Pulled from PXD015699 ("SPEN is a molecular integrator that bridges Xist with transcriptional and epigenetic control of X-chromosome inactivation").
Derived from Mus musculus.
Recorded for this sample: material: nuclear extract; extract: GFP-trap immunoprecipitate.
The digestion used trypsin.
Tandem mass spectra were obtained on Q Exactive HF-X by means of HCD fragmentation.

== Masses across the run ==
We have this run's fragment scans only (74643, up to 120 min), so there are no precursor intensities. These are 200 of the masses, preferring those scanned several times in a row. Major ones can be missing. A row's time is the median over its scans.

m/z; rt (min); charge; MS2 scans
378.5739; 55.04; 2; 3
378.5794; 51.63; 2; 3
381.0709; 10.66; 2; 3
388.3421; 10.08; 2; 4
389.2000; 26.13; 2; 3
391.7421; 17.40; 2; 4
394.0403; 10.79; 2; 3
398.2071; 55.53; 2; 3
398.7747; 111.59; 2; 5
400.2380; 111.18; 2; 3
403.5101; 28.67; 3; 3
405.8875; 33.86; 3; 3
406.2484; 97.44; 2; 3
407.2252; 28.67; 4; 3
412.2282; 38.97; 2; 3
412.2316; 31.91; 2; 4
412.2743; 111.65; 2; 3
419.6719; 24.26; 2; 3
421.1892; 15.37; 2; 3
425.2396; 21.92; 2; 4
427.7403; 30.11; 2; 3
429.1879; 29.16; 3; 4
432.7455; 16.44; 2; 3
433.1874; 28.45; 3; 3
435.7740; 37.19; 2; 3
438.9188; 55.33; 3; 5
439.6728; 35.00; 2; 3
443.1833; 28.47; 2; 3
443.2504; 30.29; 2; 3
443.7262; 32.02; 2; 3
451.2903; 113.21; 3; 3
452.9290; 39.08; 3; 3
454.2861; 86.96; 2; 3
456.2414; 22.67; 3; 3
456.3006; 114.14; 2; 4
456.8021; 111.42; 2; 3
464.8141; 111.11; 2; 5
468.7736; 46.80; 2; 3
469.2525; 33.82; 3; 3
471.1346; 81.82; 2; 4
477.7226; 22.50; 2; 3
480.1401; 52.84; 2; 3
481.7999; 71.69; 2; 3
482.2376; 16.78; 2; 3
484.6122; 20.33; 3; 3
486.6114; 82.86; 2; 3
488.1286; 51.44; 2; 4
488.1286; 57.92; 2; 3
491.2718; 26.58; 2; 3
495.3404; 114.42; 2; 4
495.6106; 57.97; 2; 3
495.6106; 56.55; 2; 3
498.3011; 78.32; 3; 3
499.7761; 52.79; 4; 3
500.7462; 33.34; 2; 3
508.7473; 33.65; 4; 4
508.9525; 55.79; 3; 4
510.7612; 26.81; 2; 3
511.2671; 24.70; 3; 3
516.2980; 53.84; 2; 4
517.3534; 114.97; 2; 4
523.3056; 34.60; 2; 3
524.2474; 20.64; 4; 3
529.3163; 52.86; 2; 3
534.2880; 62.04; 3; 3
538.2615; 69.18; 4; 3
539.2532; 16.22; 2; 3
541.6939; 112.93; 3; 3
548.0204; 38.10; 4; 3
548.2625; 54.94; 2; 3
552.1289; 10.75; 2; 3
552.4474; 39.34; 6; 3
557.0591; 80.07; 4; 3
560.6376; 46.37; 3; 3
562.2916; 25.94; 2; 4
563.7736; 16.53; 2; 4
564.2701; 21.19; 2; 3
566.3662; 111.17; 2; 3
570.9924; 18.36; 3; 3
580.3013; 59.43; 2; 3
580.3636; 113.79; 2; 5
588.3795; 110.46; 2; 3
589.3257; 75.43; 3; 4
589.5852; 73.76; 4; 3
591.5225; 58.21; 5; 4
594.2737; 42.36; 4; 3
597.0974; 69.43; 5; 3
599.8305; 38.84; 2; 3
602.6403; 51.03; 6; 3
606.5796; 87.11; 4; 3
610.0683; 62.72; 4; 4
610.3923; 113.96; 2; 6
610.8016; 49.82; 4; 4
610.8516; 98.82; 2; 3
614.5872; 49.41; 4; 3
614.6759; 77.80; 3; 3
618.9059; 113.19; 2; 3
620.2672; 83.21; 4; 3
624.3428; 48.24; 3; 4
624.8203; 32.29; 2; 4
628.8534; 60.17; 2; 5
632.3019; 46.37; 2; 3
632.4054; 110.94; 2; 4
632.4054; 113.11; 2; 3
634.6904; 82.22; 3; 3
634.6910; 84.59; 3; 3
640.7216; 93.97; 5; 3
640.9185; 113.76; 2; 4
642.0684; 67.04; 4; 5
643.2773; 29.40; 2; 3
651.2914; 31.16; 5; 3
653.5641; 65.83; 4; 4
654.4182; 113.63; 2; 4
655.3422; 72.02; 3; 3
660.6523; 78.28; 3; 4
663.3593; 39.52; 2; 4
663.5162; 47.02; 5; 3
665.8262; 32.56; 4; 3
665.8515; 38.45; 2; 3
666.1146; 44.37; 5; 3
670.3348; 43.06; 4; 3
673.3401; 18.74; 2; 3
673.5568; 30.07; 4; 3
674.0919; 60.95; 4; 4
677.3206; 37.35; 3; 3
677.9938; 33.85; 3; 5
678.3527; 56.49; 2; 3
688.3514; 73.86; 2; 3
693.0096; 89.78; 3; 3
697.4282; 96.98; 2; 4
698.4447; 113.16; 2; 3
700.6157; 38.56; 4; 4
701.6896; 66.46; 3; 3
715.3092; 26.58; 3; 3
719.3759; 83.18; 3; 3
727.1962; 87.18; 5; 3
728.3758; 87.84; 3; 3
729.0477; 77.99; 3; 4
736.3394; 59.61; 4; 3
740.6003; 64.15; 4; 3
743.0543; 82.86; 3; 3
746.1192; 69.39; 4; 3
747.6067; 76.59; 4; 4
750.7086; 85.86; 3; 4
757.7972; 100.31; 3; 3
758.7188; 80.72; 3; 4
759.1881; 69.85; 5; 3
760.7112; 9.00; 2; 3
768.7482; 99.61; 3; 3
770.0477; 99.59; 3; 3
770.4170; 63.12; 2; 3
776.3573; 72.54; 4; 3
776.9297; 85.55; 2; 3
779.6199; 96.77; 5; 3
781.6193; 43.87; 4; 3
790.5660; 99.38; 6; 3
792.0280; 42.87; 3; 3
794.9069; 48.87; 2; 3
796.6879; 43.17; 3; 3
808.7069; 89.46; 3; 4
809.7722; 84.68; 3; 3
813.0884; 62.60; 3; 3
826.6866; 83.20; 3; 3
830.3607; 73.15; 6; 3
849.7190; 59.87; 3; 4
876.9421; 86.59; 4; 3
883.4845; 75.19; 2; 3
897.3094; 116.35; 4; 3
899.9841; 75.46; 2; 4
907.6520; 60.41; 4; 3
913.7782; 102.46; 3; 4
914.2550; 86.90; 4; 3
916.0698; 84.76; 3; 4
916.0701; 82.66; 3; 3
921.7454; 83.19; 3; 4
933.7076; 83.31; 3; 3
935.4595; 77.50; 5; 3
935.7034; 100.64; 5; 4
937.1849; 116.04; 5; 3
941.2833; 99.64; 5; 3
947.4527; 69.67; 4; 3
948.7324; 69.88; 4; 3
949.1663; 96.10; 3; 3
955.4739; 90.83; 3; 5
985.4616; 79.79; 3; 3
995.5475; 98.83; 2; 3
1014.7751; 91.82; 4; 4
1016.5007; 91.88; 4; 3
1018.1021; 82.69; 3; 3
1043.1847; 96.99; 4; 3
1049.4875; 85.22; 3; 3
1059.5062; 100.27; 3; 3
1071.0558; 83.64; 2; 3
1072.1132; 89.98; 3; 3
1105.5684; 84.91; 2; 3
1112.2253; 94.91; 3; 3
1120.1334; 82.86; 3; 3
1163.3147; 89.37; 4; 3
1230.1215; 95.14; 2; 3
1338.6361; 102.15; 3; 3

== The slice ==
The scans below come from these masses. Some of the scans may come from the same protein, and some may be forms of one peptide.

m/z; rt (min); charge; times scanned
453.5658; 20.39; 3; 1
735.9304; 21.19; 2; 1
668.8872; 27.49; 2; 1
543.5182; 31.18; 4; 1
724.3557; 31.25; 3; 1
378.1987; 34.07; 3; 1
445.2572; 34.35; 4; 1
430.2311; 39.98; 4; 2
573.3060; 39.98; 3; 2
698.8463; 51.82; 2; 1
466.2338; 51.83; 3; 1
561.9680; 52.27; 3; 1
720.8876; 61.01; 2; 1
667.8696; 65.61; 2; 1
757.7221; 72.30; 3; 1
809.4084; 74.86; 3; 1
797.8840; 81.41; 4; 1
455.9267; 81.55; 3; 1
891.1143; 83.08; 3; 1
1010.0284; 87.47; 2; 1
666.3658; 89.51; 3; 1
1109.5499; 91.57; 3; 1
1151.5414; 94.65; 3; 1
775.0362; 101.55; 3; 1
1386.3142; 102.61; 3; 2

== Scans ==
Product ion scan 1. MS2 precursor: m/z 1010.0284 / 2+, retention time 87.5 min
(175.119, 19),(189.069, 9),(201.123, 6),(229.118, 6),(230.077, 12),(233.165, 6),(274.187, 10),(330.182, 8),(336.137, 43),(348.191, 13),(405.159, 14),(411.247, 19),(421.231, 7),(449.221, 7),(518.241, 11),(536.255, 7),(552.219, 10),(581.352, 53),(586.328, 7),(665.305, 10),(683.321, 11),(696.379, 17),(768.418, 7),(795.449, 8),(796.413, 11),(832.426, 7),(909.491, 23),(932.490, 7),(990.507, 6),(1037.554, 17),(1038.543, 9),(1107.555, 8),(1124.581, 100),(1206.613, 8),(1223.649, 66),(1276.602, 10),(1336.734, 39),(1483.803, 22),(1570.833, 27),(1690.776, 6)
Peptide: MGFLSFLVSQNVDGLHVR
Assignment confidence: very strong, 99%
From: NAD-dependent protein deacylase sirtuin-6 (Sirt6, P59941)
Assignments:
175.12	y1
189.07	b2
201.12	internal LS
274.19	y2
330.18	internal FLS-H2O
336.14	b3
348.19	internal FLS
411.25	y3
449.22	b4
518.24	b5-H2O
536.26	b5
581.35	y5
665.31	b6-H2O
683.32	b6
696.38	y6
795.45	y7
796.41	b7
909.49	y8
1037.55	y9
1107.56	y10-NH3
1124.58	y10
1223.65	y11
1336.73	y12
1483.80	y13
1570.83	y14

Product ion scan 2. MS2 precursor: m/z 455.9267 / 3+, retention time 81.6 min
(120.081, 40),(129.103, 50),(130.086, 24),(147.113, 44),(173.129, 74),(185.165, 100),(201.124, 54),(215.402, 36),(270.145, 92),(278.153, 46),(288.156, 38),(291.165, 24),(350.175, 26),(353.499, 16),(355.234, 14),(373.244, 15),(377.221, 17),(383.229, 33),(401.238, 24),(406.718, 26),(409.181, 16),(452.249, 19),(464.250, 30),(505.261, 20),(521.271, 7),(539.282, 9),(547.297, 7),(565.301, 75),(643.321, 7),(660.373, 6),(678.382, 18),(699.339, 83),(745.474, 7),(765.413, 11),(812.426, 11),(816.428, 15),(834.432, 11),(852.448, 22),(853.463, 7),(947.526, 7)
Peptide: ISSILSSLTSVMK
Assignment confidence: very strong, 99%
From: Regulation of nuclear pre-mRNA domain-containing protein 2 (Rprd2, Q6NXI6)
Assignments:
129.10	y1-H2O
130.09	y1-NH3
147.11	y1
173.13	a2
201.12	b2
270.15	b3-H2O
278.15	y2
288.16	b3
373.24	a4
377.22	y3
383.23	b4-H2O
401.24	b4
464.25	y4
547.30	y5-H2O
565.30	y5
660.37	y6-H2O
678.38	y6
765.41	y7
834.43	y8-H2O
852.45	y8
947.53	y9-H2O

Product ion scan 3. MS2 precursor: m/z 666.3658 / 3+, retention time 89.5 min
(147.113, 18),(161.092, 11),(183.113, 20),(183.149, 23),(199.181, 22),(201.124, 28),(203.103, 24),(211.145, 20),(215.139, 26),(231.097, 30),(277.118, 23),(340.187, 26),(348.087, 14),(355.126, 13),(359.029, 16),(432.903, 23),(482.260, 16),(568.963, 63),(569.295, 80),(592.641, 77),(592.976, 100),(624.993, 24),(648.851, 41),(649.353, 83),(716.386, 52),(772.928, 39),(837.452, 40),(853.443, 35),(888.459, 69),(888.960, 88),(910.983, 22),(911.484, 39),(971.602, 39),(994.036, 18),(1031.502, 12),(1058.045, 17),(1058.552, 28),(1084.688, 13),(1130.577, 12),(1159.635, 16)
Peptide: unassigned

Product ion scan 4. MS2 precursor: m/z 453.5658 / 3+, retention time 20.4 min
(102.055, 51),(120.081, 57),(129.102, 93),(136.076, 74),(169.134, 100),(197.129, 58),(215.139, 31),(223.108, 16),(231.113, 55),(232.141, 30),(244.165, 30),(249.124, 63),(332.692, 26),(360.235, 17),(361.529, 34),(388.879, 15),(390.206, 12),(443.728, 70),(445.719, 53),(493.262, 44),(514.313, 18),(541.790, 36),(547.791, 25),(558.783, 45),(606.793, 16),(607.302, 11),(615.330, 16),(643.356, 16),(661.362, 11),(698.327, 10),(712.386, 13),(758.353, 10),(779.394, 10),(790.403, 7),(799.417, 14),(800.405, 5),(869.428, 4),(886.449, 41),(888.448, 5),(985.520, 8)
Peptide: EFPVSSGSQHRK
Assignment confidence: very strong, 99%
From: Protein SON (Son, Q9QX47)
Assignments:
102.06	a1
120.08	immonium F
129.10	y1-H2O
249.12	a2
361.53	y10(3+)
443.73	y8(2+)
493.26	y9(2+)
541.79	y10(2+)
606.79	b11(2+)
615.33	y11(2+)
712.39	y6
799.42	y7
869.43	y8-NH3
886.45	y8
985.52	y9

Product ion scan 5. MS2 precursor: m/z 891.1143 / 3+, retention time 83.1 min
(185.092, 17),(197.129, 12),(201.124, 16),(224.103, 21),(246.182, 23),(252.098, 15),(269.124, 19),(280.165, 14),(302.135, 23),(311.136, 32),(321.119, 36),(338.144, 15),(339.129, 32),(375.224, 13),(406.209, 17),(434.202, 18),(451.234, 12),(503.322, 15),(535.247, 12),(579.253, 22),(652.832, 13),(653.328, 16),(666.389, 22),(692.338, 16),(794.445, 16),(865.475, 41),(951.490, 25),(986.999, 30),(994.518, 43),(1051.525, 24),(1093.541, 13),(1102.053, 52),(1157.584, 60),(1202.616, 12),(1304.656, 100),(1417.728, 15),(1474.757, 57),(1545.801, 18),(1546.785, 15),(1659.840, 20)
Peptide: NGPSLTEALENAGIFYEAQYKEVK
Assignment confidence: very strong, 99%
From: Regulation of nuclear pre-mRNA domain-containing protein 2 (Rprd2, Q6NXI6)
Assignments:
185.09	internal PS
201.12	internal SL
246.18	y2
252.10	b3-NH3
269.12	b3
302.14	internal TEA
338.14	b4-H2O
339.13	b4-NH3
375.22	y3
451.23	b5-H2O
503.32	y4
652.83	y10(2+)
653.33	y10(2+) 13C
666.39	y5
794.45	y6
865.48	y7
951.49	y16(2+)
987.00	y17(2+)
994.52	y8
1051.53	y18(2+)
1093.54	y19-NH3(2+)
1102.05	y19(2+)
1157.58	y9
1304.66	y10
1417.73	y11
1474.76	y12
1545.80	y13
1659.84	y14

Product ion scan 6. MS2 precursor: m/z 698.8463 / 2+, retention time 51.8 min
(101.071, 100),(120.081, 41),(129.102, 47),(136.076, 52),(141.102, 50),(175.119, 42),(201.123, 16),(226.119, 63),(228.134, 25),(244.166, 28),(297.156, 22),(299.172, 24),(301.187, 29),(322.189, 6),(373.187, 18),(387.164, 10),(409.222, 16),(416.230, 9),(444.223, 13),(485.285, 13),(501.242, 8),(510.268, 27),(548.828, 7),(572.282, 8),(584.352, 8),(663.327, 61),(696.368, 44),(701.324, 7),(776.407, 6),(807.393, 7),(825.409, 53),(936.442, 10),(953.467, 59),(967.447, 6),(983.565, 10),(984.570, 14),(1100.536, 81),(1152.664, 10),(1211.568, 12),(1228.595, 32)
Peptide: APQFQESVTSFR
Assignment confidence: very strong, 99%
From: Regulation of nuclear pre-mRNA domain-containing protein 2 (Rprd2, Q6NXI6)
Assignments:
101.07	immonium Q
120.08	immonium F
141.10	a2
175.12	y1
201.12	internal VT
226.12	internal PQ
297.16	b3
322.19	y2
373.19	internal PQF
409.22	y3
416.23	a4
444.22	b4
501.24	internal PQFQ
510.27	y4
572.28	b5
663.33	y11(2+)
696.37	y6
701.32	b6
807.39	y7-H2O
825.41	y7
936.44	y8-NH3
953.47	y8
1100.54	y9
1211.57	y10-NH3
1228.60	y10

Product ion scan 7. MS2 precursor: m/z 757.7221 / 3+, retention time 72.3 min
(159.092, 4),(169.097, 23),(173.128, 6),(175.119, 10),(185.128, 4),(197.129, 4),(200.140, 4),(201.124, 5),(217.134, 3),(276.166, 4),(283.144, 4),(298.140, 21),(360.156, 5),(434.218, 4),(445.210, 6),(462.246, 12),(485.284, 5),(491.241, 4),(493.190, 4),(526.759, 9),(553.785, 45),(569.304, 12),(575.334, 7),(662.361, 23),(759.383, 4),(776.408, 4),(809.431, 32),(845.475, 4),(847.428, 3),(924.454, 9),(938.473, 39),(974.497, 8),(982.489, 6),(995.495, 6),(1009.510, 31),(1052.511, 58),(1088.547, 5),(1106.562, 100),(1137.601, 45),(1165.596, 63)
Peptide: AGGPGLERGEAGIPAEFSIWTR
Assignment confidence: very strong, 99%
From: Filamin-B (Flnb, Q80X90)
Assignments:
159.09	immonium W
169.10	internal PA
173.13	internal SI-CO
175.12	y1
201.12	internal SI
276.17	y2
298.14	internal PAE
445.21	internal PAEF
462.25	y3
526.76	b12(2+)
553.79	y9(2+)
575.33	y4
662.36	y5
809.43	y6
924.45	b10
938.47	y7
995.50	b11
1009.51	y8
1052.51	b12
1088.55	y9-H2O
1106.56	y9
1137.60	a13
1165.60	b13

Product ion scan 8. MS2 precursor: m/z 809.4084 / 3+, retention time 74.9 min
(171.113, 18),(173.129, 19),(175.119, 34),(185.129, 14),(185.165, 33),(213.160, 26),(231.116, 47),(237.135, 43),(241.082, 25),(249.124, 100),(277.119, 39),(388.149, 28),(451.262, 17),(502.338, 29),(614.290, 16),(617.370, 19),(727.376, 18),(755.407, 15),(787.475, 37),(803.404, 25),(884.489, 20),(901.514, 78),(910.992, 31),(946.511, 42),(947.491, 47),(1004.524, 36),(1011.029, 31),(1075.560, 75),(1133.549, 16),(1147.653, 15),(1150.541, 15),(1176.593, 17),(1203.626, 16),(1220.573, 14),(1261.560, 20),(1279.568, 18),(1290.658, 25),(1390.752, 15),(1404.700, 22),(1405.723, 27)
Peptide: EFEEASSKLEEFVNGLDKQVK
Assignment confidence: very strong, 99%
From: Regulation of nuclear pre-mRNA domain-containing protein 2 (Rprd2, Q6NXI6)
Assignments:
171.11	internal GL
249.12	a2
277.12	b2
388.15	b3-H2O
451.26	y8(2+)
502.34	y4
617.37	y5
787.48	y7
803.40	parent-H2O(3+)
884.49	y8-NH3
901.51	y8
910.99	y16(2+)
946.51	y17(2+)
1011.03	y18(2+)
1075.56	y19(2+)
1147.65	y10
1150.54	b10
1261.56	b11-H2O
1279.57	b11
1405.72	y12

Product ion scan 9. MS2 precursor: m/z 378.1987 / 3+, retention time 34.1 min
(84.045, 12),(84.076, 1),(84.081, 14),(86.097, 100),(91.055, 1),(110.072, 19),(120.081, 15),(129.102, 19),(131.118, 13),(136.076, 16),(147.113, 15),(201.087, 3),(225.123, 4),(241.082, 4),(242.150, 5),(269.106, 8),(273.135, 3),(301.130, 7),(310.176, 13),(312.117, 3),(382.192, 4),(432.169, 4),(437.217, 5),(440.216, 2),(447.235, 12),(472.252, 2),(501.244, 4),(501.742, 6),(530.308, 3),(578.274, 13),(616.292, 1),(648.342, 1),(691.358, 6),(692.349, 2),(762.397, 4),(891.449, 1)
Peptide: LQEALMHYK
Assignment confidence: very strong, 99%
From: UDP-N-acetylglucosamine--peptide N-acetylglucosaminyltransferase 110 kDa subunit (Ogt, Q8CGY8)
Assignments:
84.05	immonium E-H2O
84.08	immonium K-NH3
86.10	immonium L/I
110.07	immonium H
129.10	y1-H2O
136.08	immonium Y
147.11	y1
201.09	internal EA
225.12	b2-NH3
242.15	b2
269.11	internal MH
273.14	internal HY-CO
301.13	internal HY
310.18	y2
382.19	internal LMH
432.17	internal MHY
437.22	y7-H2O(2+)
447.24	y3
501.24	y8-H2O(2+)
501.74	y8-NH3(2+)
578.27	y4
691.36	y5
762.40	y6

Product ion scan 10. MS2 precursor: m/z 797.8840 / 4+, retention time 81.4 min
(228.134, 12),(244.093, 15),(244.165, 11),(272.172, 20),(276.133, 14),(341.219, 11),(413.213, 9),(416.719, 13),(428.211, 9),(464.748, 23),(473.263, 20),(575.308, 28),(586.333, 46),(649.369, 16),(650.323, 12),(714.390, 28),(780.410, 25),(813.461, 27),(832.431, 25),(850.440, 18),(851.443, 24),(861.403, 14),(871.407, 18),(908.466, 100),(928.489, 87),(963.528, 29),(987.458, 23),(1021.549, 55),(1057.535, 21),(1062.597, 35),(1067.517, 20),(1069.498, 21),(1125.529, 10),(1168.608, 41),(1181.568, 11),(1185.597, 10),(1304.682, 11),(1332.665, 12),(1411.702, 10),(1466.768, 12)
Peptide: IVQAGDKDLDGQLDFEEFVHYLQDHEK
Assignment confidence: weak, 60%
From: Mitochondrial adenyl nucleotide antiporter SLC25A25 (Slc25a25, A2ASZ8), if the peptide is right
Assignments:
341.22	b3
413.21	y3
1067.52	y17(2+)
1069.50	y8
1181.57	y19(2+)
Likely co-fragmented peptide: IADQFLGAMYTLPR, 2+, precursor 798.42. Ions: y2 272.17, y5 649.37, y6 780.41, y7 851.44, y8 908.47, y9 1021.55, y12 1411.70

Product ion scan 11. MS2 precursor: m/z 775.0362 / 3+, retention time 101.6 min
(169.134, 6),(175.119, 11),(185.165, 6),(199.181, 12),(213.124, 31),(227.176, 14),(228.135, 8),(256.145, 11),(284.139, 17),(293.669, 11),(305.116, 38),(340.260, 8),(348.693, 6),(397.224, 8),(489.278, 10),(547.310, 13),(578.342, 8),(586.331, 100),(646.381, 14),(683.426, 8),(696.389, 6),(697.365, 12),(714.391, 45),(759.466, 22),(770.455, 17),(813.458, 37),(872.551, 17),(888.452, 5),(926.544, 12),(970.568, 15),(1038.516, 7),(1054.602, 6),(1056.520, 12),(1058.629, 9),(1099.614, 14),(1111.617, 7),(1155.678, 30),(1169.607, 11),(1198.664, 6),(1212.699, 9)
Peptide: unidentified

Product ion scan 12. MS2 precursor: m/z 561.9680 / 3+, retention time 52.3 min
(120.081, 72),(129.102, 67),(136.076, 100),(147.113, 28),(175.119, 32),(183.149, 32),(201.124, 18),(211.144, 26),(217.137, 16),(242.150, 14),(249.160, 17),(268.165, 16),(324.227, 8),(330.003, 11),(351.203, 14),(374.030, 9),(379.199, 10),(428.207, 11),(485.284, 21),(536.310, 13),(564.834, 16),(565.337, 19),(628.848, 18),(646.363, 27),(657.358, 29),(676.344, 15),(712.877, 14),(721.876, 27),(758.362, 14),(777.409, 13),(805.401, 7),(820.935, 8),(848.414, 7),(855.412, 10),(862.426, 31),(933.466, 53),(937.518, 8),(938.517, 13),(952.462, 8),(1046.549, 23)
Peptide: AGIEGPLLASEVERDK
Assignment confidence: very strong, 99%
From: Protein SON (Son, Q9QX47)
Assignments:
129.10	y1-H2O
147.11	y1
242.15	b3
268.17	internal GPL
324.23	internal PLL
379.20	y6-H2O(2+)
628.85	y11(2+)
657.36	y12(2+)
712.88	y13-H2O(2+)
721.88	y13(2+)
758.36	y6-NH3
862.43	y7
933.47	y8
1046.55	y9

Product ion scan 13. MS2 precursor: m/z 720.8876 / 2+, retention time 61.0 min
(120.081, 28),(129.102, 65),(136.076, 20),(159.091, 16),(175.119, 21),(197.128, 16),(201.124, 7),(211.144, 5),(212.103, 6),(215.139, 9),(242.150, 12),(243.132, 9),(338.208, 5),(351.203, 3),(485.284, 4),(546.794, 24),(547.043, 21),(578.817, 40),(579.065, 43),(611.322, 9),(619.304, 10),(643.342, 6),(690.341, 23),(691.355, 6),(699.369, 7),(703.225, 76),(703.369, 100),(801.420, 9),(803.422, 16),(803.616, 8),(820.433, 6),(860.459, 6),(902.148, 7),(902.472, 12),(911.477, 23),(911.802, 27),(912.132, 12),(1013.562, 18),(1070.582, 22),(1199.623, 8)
Relative to scan 12, this peptide measures about 243.12 Da lighter. Recurring here: scan 12's b3. Shifted by that mass: scan 12's y7 to 619.30 (y5 here), y8 to 690.34 (y6 here), y9 to 803.42 (y7 here).
Peptide: AGIEGPLLASEVER
Assignment confidence: very strong, 99%
From: Protein SON (Son, Q9QX47)
Assignments:
175.12	y1
242.15	b3
619.30	y5
690.34	y6
803.42	y7
1013.56	y9
1070.58	y10
1199.62	y11

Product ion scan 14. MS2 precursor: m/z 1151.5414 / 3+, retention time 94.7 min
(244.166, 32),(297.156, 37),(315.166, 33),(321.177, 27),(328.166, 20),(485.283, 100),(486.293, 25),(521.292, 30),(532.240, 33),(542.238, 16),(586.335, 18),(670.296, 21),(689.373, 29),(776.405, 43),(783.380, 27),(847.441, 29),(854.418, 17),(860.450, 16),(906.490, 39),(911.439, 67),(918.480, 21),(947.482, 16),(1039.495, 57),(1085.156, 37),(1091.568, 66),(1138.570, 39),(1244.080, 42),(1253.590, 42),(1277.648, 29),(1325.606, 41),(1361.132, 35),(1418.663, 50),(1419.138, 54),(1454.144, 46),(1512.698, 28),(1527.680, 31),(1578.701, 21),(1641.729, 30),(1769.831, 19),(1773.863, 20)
Peptide: ISPTFADAYSNMGNTLKEMQDVQGALQCYTR
Assignment confidence: very strong, 99%
From: UDP-N-acetylglucosamine--peptide N-acetylglucosaminyltransferase 110 kDa subunit (Ogt, Q8CGY8)
Assignments:
532.24	internal PTFAD
542.24	y4
670.30	y5
783.38	y6
854.42	y7
911.44	y8
1039.50	y9
1138.57	y10
1244.08	y22(2+)
1253.59	y11
1325.61	y23(2+)
1361.13	y24(2+)
1454.14	y26(2+)
1512.70	y13
1527.68	y27(2+)
1641.73	y14
1769.83	y15

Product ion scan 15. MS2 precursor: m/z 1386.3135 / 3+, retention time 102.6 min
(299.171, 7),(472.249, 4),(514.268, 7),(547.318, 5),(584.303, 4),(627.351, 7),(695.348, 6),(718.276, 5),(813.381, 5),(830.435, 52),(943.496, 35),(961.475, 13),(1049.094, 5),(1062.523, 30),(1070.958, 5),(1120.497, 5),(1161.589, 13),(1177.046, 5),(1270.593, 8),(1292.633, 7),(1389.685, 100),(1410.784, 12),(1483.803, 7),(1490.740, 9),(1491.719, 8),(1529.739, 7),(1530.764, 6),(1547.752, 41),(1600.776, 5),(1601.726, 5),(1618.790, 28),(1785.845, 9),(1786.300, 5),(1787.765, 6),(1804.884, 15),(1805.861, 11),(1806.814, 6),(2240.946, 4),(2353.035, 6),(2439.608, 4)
Peptide: GQLADVCLD(-h2o)TPLCNGHTTGM(ox)DVLWAGTPMVTMPGETLASR
Assignment confidence: very weak, 10%
Close rivals: GQLADVCLDTPLCNGHTTGM(ox)D(-h2o)VLWAGTPMVTMPGETLASR (very weak, 5%); GQLADVCLDT(-h2o)PLCNGHTTGM(ox)DVLWAGTPMVTMPGETLASR (very weak, 5%); GQLADVCLDTPLCNGHT(-h2o)TGM(ox)DVLWAGTPMVTMPGETLASR (very weak, 5%)
Positional isomers that this scan does not fully resolve.
From: UDP-N-acetylglucosamine--peptide N-acetylglucosaminyltransferase 110 kDa subunit (Ogt, Q8CGY8), if the peptide is right
Assignments (first sequence):
299.17	b3
514.27	internal DVLW
547.32	y5
584.30	b6
695.35	y13(2+)
830.44	y8
961.48	y9
1062.52	y10
1070.96	b21(2+)
1120.50	b22(2+)
1161.59	y11
1292.63	y12
1389.69	y13
1490.74	y14
1529.74	y15-H2O
1547.75	y15
1600.78	y16-H2O
1601.73	b16-H2O
1618.79	y16
1804.88	y17

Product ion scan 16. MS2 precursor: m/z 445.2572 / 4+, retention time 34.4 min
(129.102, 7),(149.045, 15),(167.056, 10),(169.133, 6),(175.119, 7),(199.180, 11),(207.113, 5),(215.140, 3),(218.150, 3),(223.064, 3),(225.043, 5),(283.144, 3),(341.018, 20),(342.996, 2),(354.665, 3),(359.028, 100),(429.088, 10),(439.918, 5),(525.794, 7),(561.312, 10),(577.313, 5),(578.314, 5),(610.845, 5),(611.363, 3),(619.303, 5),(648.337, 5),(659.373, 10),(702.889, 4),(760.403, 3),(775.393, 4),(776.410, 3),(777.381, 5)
Peptide: IIFSPVAPKEEHVRR
Assignment confidence: very strong, 99%
From: UDP-N-acetylglucosamine--peptide N-acetylglucosaminyltransferase 110 kDa subunit (Ogt, Q8CGY8)
Assignments:
175.12	y1
199.18	a2
439.92	y11(3+)
525.79	y8(2+)
561.31	y9(2+)
610.85	y10(2+)
659.37	y11(2+)
702.89	y12(2+)

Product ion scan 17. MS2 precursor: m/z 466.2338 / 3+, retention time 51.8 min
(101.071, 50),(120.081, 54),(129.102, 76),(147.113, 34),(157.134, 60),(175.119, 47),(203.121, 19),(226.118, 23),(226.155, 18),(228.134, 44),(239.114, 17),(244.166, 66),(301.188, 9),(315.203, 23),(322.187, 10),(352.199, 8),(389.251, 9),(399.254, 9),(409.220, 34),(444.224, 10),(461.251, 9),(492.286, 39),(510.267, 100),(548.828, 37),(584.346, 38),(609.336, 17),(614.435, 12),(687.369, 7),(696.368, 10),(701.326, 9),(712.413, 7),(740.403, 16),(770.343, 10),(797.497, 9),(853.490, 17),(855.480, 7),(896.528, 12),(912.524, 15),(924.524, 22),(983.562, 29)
The same neutral mass as scan 6, at another charge and at about the same time. Recurring here: scan 6's b4, b6, y1, y2, y3, y4 and y6.
Peptide: APQFQESVTSFR
Assignment confidence: very strong, 99%
From: Regulation of nuclear pre-mRNA domain-containing protein 2 (Rprd2, Q6NXI6)
Assignments:
101.07	immonium Q
120.08	immonium F
175.12	y1
322.19	y2
409.22	y3
444.22	b4
510.27	y4
609.34	y5
696.37	y6
701.33	b6
770.34	b7-H2O

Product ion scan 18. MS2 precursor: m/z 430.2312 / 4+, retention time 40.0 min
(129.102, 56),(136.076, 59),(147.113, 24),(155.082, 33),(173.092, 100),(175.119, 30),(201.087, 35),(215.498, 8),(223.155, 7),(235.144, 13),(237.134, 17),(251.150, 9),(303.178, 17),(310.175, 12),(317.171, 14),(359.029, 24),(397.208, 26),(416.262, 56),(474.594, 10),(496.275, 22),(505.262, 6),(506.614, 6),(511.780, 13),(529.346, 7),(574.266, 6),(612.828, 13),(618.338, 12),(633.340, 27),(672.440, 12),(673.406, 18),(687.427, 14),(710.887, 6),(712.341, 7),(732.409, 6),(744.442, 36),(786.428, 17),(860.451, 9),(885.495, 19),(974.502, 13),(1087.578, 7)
Peptide: AEPPVHLNGAVHVSYK
Assignment confidence: very strong, 99%
From: NAD-dependent protein deacylase sirtuin-6 (Sirt6, P59941)
Assignments:
129.10	y1-H2O
136.08	immonium Y
147.11	y1
173.09	a2
201.09	b2
223.16	internal HL-CO
237.13	internal VH
251.15	internal HL
310.18	y2
317.17	y5(2+)
397.21	y3
496.28	y4
506.61	y14(3+)
612.83	y11(2+)
618.34	internal PVHLNG
633.34	y5
710.89	y13(2+)
732.41	y6
860.45	y8
974.50	y9
1087.58	y10

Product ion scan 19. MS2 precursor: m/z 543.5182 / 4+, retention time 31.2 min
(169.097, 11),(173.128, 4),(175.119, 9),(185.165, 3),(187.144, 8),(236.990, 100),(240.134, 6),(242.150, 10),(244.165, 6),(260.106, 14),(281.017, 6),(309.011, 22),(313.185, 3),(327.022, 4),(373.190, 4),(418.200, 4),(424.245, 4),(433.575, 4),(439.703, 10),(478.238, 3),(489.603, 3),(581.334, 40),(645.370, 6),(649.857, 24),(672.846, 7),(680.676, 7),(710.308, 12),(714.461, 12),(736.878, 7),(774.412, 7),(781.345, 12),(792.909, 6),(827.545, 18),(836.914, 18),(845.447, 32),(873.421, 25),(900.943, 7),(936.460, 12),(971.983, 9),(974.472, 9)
Peptide: MPAAQAEQLAANRREEEEK
Assignment confidence: strong, 90%
From: OTU domain-containing protein 6A (Otud6a, Q6IE21)
Assignments:
672.85	y11(2+)
680.68	y18(3+)
736.88	y12(2+)
836.91	y14(2+)
900.94	y15(2+)
936.46	y16(2+)
971.98	y17(2+)
Likely co-fragmented peptide: LQAEISQAAR, 2+, precursor 543.80. Ions: y1 175.12, b2 242.15, b3 313.19, y6 645.37, y7 774.41, y8 845.45

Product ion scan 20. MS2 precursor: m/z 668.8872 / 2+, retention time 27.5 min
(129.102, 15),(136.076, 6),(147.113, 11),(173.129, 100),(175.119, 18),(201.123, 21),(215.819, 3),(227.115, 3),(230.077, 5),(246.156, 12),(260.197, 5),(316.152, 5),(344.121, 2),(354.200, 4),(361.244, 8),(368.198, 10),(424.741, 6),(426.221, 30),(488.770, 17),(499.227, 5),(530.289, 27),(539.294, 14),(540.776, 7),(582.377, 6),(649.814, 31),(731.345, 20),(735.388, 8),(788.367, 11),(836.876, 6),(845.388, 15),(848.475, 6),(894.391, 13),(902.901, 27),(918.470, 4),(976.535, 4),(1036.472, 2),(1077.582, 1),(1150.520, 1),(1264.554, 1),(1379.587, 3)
Peptide: RELQAHIQTLK
Assignment confidence: very strong, 99%
From: OTU domain-containing protein 6A (Otud6a, Q6IE21)
Assignments:
129.10	y1-H2O
147.11	y1
260.20	y2
361.24	y3
368.20	b6(2+)
424.74	b7(2+)
488.77	b8(2+)
530.29	b9-H2O(2+)
539.29	b9(2+)
735.39	b6
848.48	b7
976.54	b8
1077.58	b9

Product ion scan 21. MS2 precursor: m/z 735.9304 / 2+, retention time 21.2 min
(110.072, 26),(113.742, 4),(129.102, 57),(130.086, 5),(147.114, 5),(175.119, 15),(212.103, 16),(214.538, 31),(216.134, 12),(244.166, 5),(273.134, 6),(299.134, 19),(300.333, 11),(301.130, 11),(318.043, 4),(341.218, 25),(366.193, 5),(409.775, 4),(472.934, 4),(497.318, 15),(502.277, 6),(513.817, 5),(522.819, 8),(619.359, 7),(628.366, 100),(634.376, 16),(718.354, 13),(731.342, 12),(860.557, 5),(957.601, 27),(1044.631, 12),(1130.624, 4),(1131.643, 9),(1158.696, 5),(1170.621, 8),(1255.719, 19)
Peptide: SKPNSPILHRPPK
Assignment confidence: very strong, 99%
From: NAD-dependent protein deacylase sirtuin-6 (Sirt6, P59941)
Assignments:
110.07	immonium H
129.10	y1-H2O
130.09	y1-NH3
147.11	y1
212.10	internal PN
216.13	b2
244.17	y2
299.13	internal PNS
341.22	y3
497.32	y4
513.82	y9-H2O(2+)
522.82	y9(2+)
619.36	y11-H2O(2+)
628.37	y11(2+)
634.38	y5
860.56	y7
957.60	y8
1044.63	y9
1255.72	y11

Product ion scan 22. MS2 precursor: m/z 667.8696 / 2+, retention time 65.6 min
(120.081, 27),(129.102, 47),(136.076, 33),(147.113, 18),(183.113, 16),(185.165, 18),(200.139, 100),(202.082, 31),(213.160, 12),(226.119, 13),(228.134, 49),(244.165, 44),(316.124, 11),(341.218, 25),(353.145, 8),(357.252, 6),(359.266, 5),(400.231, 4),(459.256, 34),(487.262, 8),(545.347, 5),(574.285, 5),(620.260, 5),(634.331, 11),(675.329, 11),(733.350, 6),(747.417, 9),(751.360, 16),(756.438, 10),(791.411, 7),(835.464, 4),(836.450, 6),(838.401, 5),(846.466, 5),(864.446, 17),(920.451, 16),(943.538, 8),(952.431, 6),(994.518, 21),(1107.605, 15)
Peptide: NLLSSTQSFIPK
Assignment confidence: strong, 90%
From: Regulation of nuclear pre-mRNA domain-containing protein 2 (Rprd2, Q6NXI6)
Assignments:
120.08	immonium F
129.10	y1-H2O
147.11	y1
200.14	a2
228.13	b2
244.17	y2
341.22	b3
357.25	y3
994.52	y9
1107.61	y10
Likely co-fragmented peptide: SNNVEMDWVLK, 2+, precursor 667.82. Ions: b2 202.08, b3 316.12, y3 359.27, y4 545.35, y6 791.41, y7 920.45

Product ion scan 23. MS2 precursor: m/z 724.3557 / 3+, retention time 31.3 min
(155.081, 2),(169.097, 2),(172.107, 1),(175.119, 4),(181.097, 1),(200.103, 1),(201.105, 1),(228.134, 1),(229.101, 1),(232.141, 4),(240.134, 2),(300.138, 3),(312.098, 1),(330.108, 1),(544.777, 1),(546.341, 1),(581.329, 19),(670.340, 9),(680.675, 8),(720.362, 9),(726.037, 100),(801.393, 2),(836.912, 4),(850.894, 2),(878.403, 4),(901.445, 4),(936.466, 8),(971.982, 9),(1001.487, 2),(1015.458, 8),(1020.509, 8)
The same neutral mass as scan 19, at another charge and at about the same time. Recurring here: that scan's y14(2+), y16(2+), y17(2+) and y18(3+).
Peptide: MPAAQAEQLAANRREEEEK
Assignment confidence: strong, 90%
From: OTU domain-containing protein 6A (Otud6a, Q6IE21)
Assignments:
201.11	a2
229.10	b2
300.14	b3
680.68	y18(3+)
801.39	y13(2+)
836.91	y14(2+)
936.47	y16(2+)
971.98	y17(2+)
1020.51	y18(2+)

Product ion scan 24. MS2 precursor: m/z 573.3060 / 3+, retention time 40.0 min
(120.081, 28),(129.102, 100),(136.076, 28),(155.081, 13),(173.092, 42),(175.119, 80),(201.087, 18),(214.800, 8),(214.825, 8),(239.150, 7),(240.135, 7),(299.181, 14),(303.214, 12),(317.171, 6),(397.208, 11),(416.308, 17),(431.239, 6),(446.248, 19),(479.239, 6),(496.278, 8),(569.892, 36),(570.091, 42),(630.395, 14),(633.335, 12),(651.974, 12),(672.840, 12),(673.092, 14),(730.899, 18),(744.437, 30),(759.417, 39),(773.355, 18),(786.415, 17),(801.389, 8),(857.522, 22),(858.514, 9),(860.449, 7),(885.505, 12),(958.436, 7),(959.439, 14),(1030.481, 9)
The same neutral mass as scan 18, in a different charge state and at about the same time. Shared peaks include scan 18's b2, y3, y4, y5 and y5(2+).
Peptide: AEPPVHLNGAVHVSYK
Assignment confidence: strong, 90%
From: NAD-dependent protein deacylase sirtuin-6 (Sirt6, P59941)
Assignments:
129.10	y1-H2O
136.08	immonium Y
173.09	a2
201.09	b2
317.17	y5(2+)
397.21	y3
431.24	internal PPVH
479.24	y9-NH3(2+)
496.28	y4
633.34	y5
759.42	y14(2+)

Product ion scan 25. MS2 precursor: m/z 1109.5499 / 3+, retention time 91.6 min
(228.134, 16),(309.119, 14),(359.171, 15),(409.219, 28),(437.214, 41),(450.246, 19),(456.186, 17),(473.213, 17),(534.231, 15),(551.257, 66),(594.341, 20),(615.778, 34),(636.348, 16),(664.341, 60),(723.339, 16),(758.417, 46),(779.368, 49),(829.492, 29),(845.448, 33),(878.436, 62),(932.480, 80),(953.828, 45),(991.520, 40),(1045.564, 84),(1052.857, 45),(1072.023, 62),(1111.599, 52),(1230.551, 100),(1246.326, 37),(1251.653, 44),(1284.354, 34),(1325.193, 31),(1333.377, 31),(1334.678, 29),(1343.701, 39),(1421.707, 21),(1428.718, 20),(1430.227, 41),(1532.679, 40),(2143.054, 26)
Peptide: GNPGFSGLNLNIPILSSLGSSAPSEGHASDFQR
Assignment confidence: weak, 60%
From: Regulation of nuclear pre-mRNA domain-containing protein 2 (Rprd2, Q6NXI6), if the peptide is right
Assignments:
309.12	b4-NH3
450.25	y3
456.19	b5-NH3
473.21	b5
615.78	y11(2+)
723.34	y6
1072.02	y21(2+)
1230.55	y11
1532.68	y15
2143.05	y21

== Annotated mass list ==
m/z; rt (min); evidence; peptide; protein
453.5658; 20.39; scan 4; EFPVSSGSQHRK; Son
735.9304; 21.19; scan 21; SKPNSPILHRPPK; Sirt6
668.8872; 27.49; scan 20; RELQAHIQTLK; Otud6a
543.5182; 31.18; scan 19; MPAAQAEQLAANRREEEEK; Otud6a
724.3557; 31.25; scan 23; MPAAQAEQLAANRREEEEK; Otud6a
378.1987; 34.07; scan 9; LQEALMHYK; Ogt
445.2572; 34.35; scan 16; IIFSPVAPKEEHVRR; Ogt
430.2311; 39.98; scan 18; AEPPVHLNGAVHVSYK; Sirt6
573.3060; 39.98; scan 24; AEPPVHLNGAVHVSYK; Sirt6
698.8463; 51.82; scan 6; APQFQESVTSFR; Rprd2
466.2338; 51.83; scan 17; APQFQESVTSFR; Rprd2
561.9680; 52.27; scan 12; AGIEGPLLASEVERDK; Son
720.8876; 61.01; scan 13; AGIEGPLLASEVER; Son
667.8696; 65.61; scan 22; NLLSSTQSFIPK; Rprd2
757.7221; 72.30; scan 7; AGGPGLERGEAGIPAEFSIWTR; Flnb
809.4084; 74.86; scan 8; EFEEASSKLEEFVNGLDKQVK; Rprd2
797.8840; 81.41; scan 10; IVQAGDKDLDGQLDFEEFVHYLQDHEK (uncertain); Slc25a25, if the peptide is right
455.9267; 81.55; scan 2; ISSILSSLTSVMK; Rprd2
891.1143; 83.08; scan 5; NGPSLTEALENAGIFYEAQYKEVK; Rprd2
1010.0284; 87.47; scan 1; MGFLSFLVSQNVDGLHVR; Sirt6
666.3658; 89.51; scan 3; no label; -
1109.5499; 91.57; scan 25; GNPGFSGLNLNIPILSSLGSSAPSEGHASDFQR (uncertain); Rprd2, if the peptide is right
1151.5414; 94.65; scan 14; ISPTFADAYSNMGNTLKEMQDVQGALQCYTR; Ogt
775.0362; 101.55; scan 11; no label; -
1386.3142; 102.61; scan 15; GQLADVCLD(-h2o)TPLCNGHTTGM(ox)DVLWAGTPMVTMPGETLASR (only a guess); Ogt, if the peptide is right

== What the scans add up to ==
- Scans 1, 18, 21 and 24: 3 peptides of NAD-dependent protein deacylase sirtuin-6 (Sirt6, P59941). These scans cover residues 104-121 and 297-325 of its 334 residues.
- Scans 2, 5, 6, 8, 17 and 22: 5 peptides of Regulation of nuclear pre-mRNA domain-containing protein 2 (Rprd2, Q6NXI6). These scans cover residues 260-304, 475-487, 596-607 and 1189-1200 of its 1469 residues. Scan 25 may belong here too.
- Scans 4, 12 and 13: 3 peptides of Protein SON (Son, Q9QX47). These scans cover residues 1775-1790 and 2192-2203 of its 2444 residues.
- Scans 9, 14 and 16: 3 peptides of UDP-N-acetylglucosamine--peptide N-acetylglucosaminyltransferase 110 kDa subunit (Ogt, Q8CGY8). These scans cover residues 377-385, 390-420 and 900-914 of its 1046 residues. Scan 15 may belong here too.
- Scans 19, 20 and 23: 2 peptides of OTU domain-containing protein 6A (Otud6a, Q6IE21). These scans cover residues 20-30 and 114-132 of its 290 residues.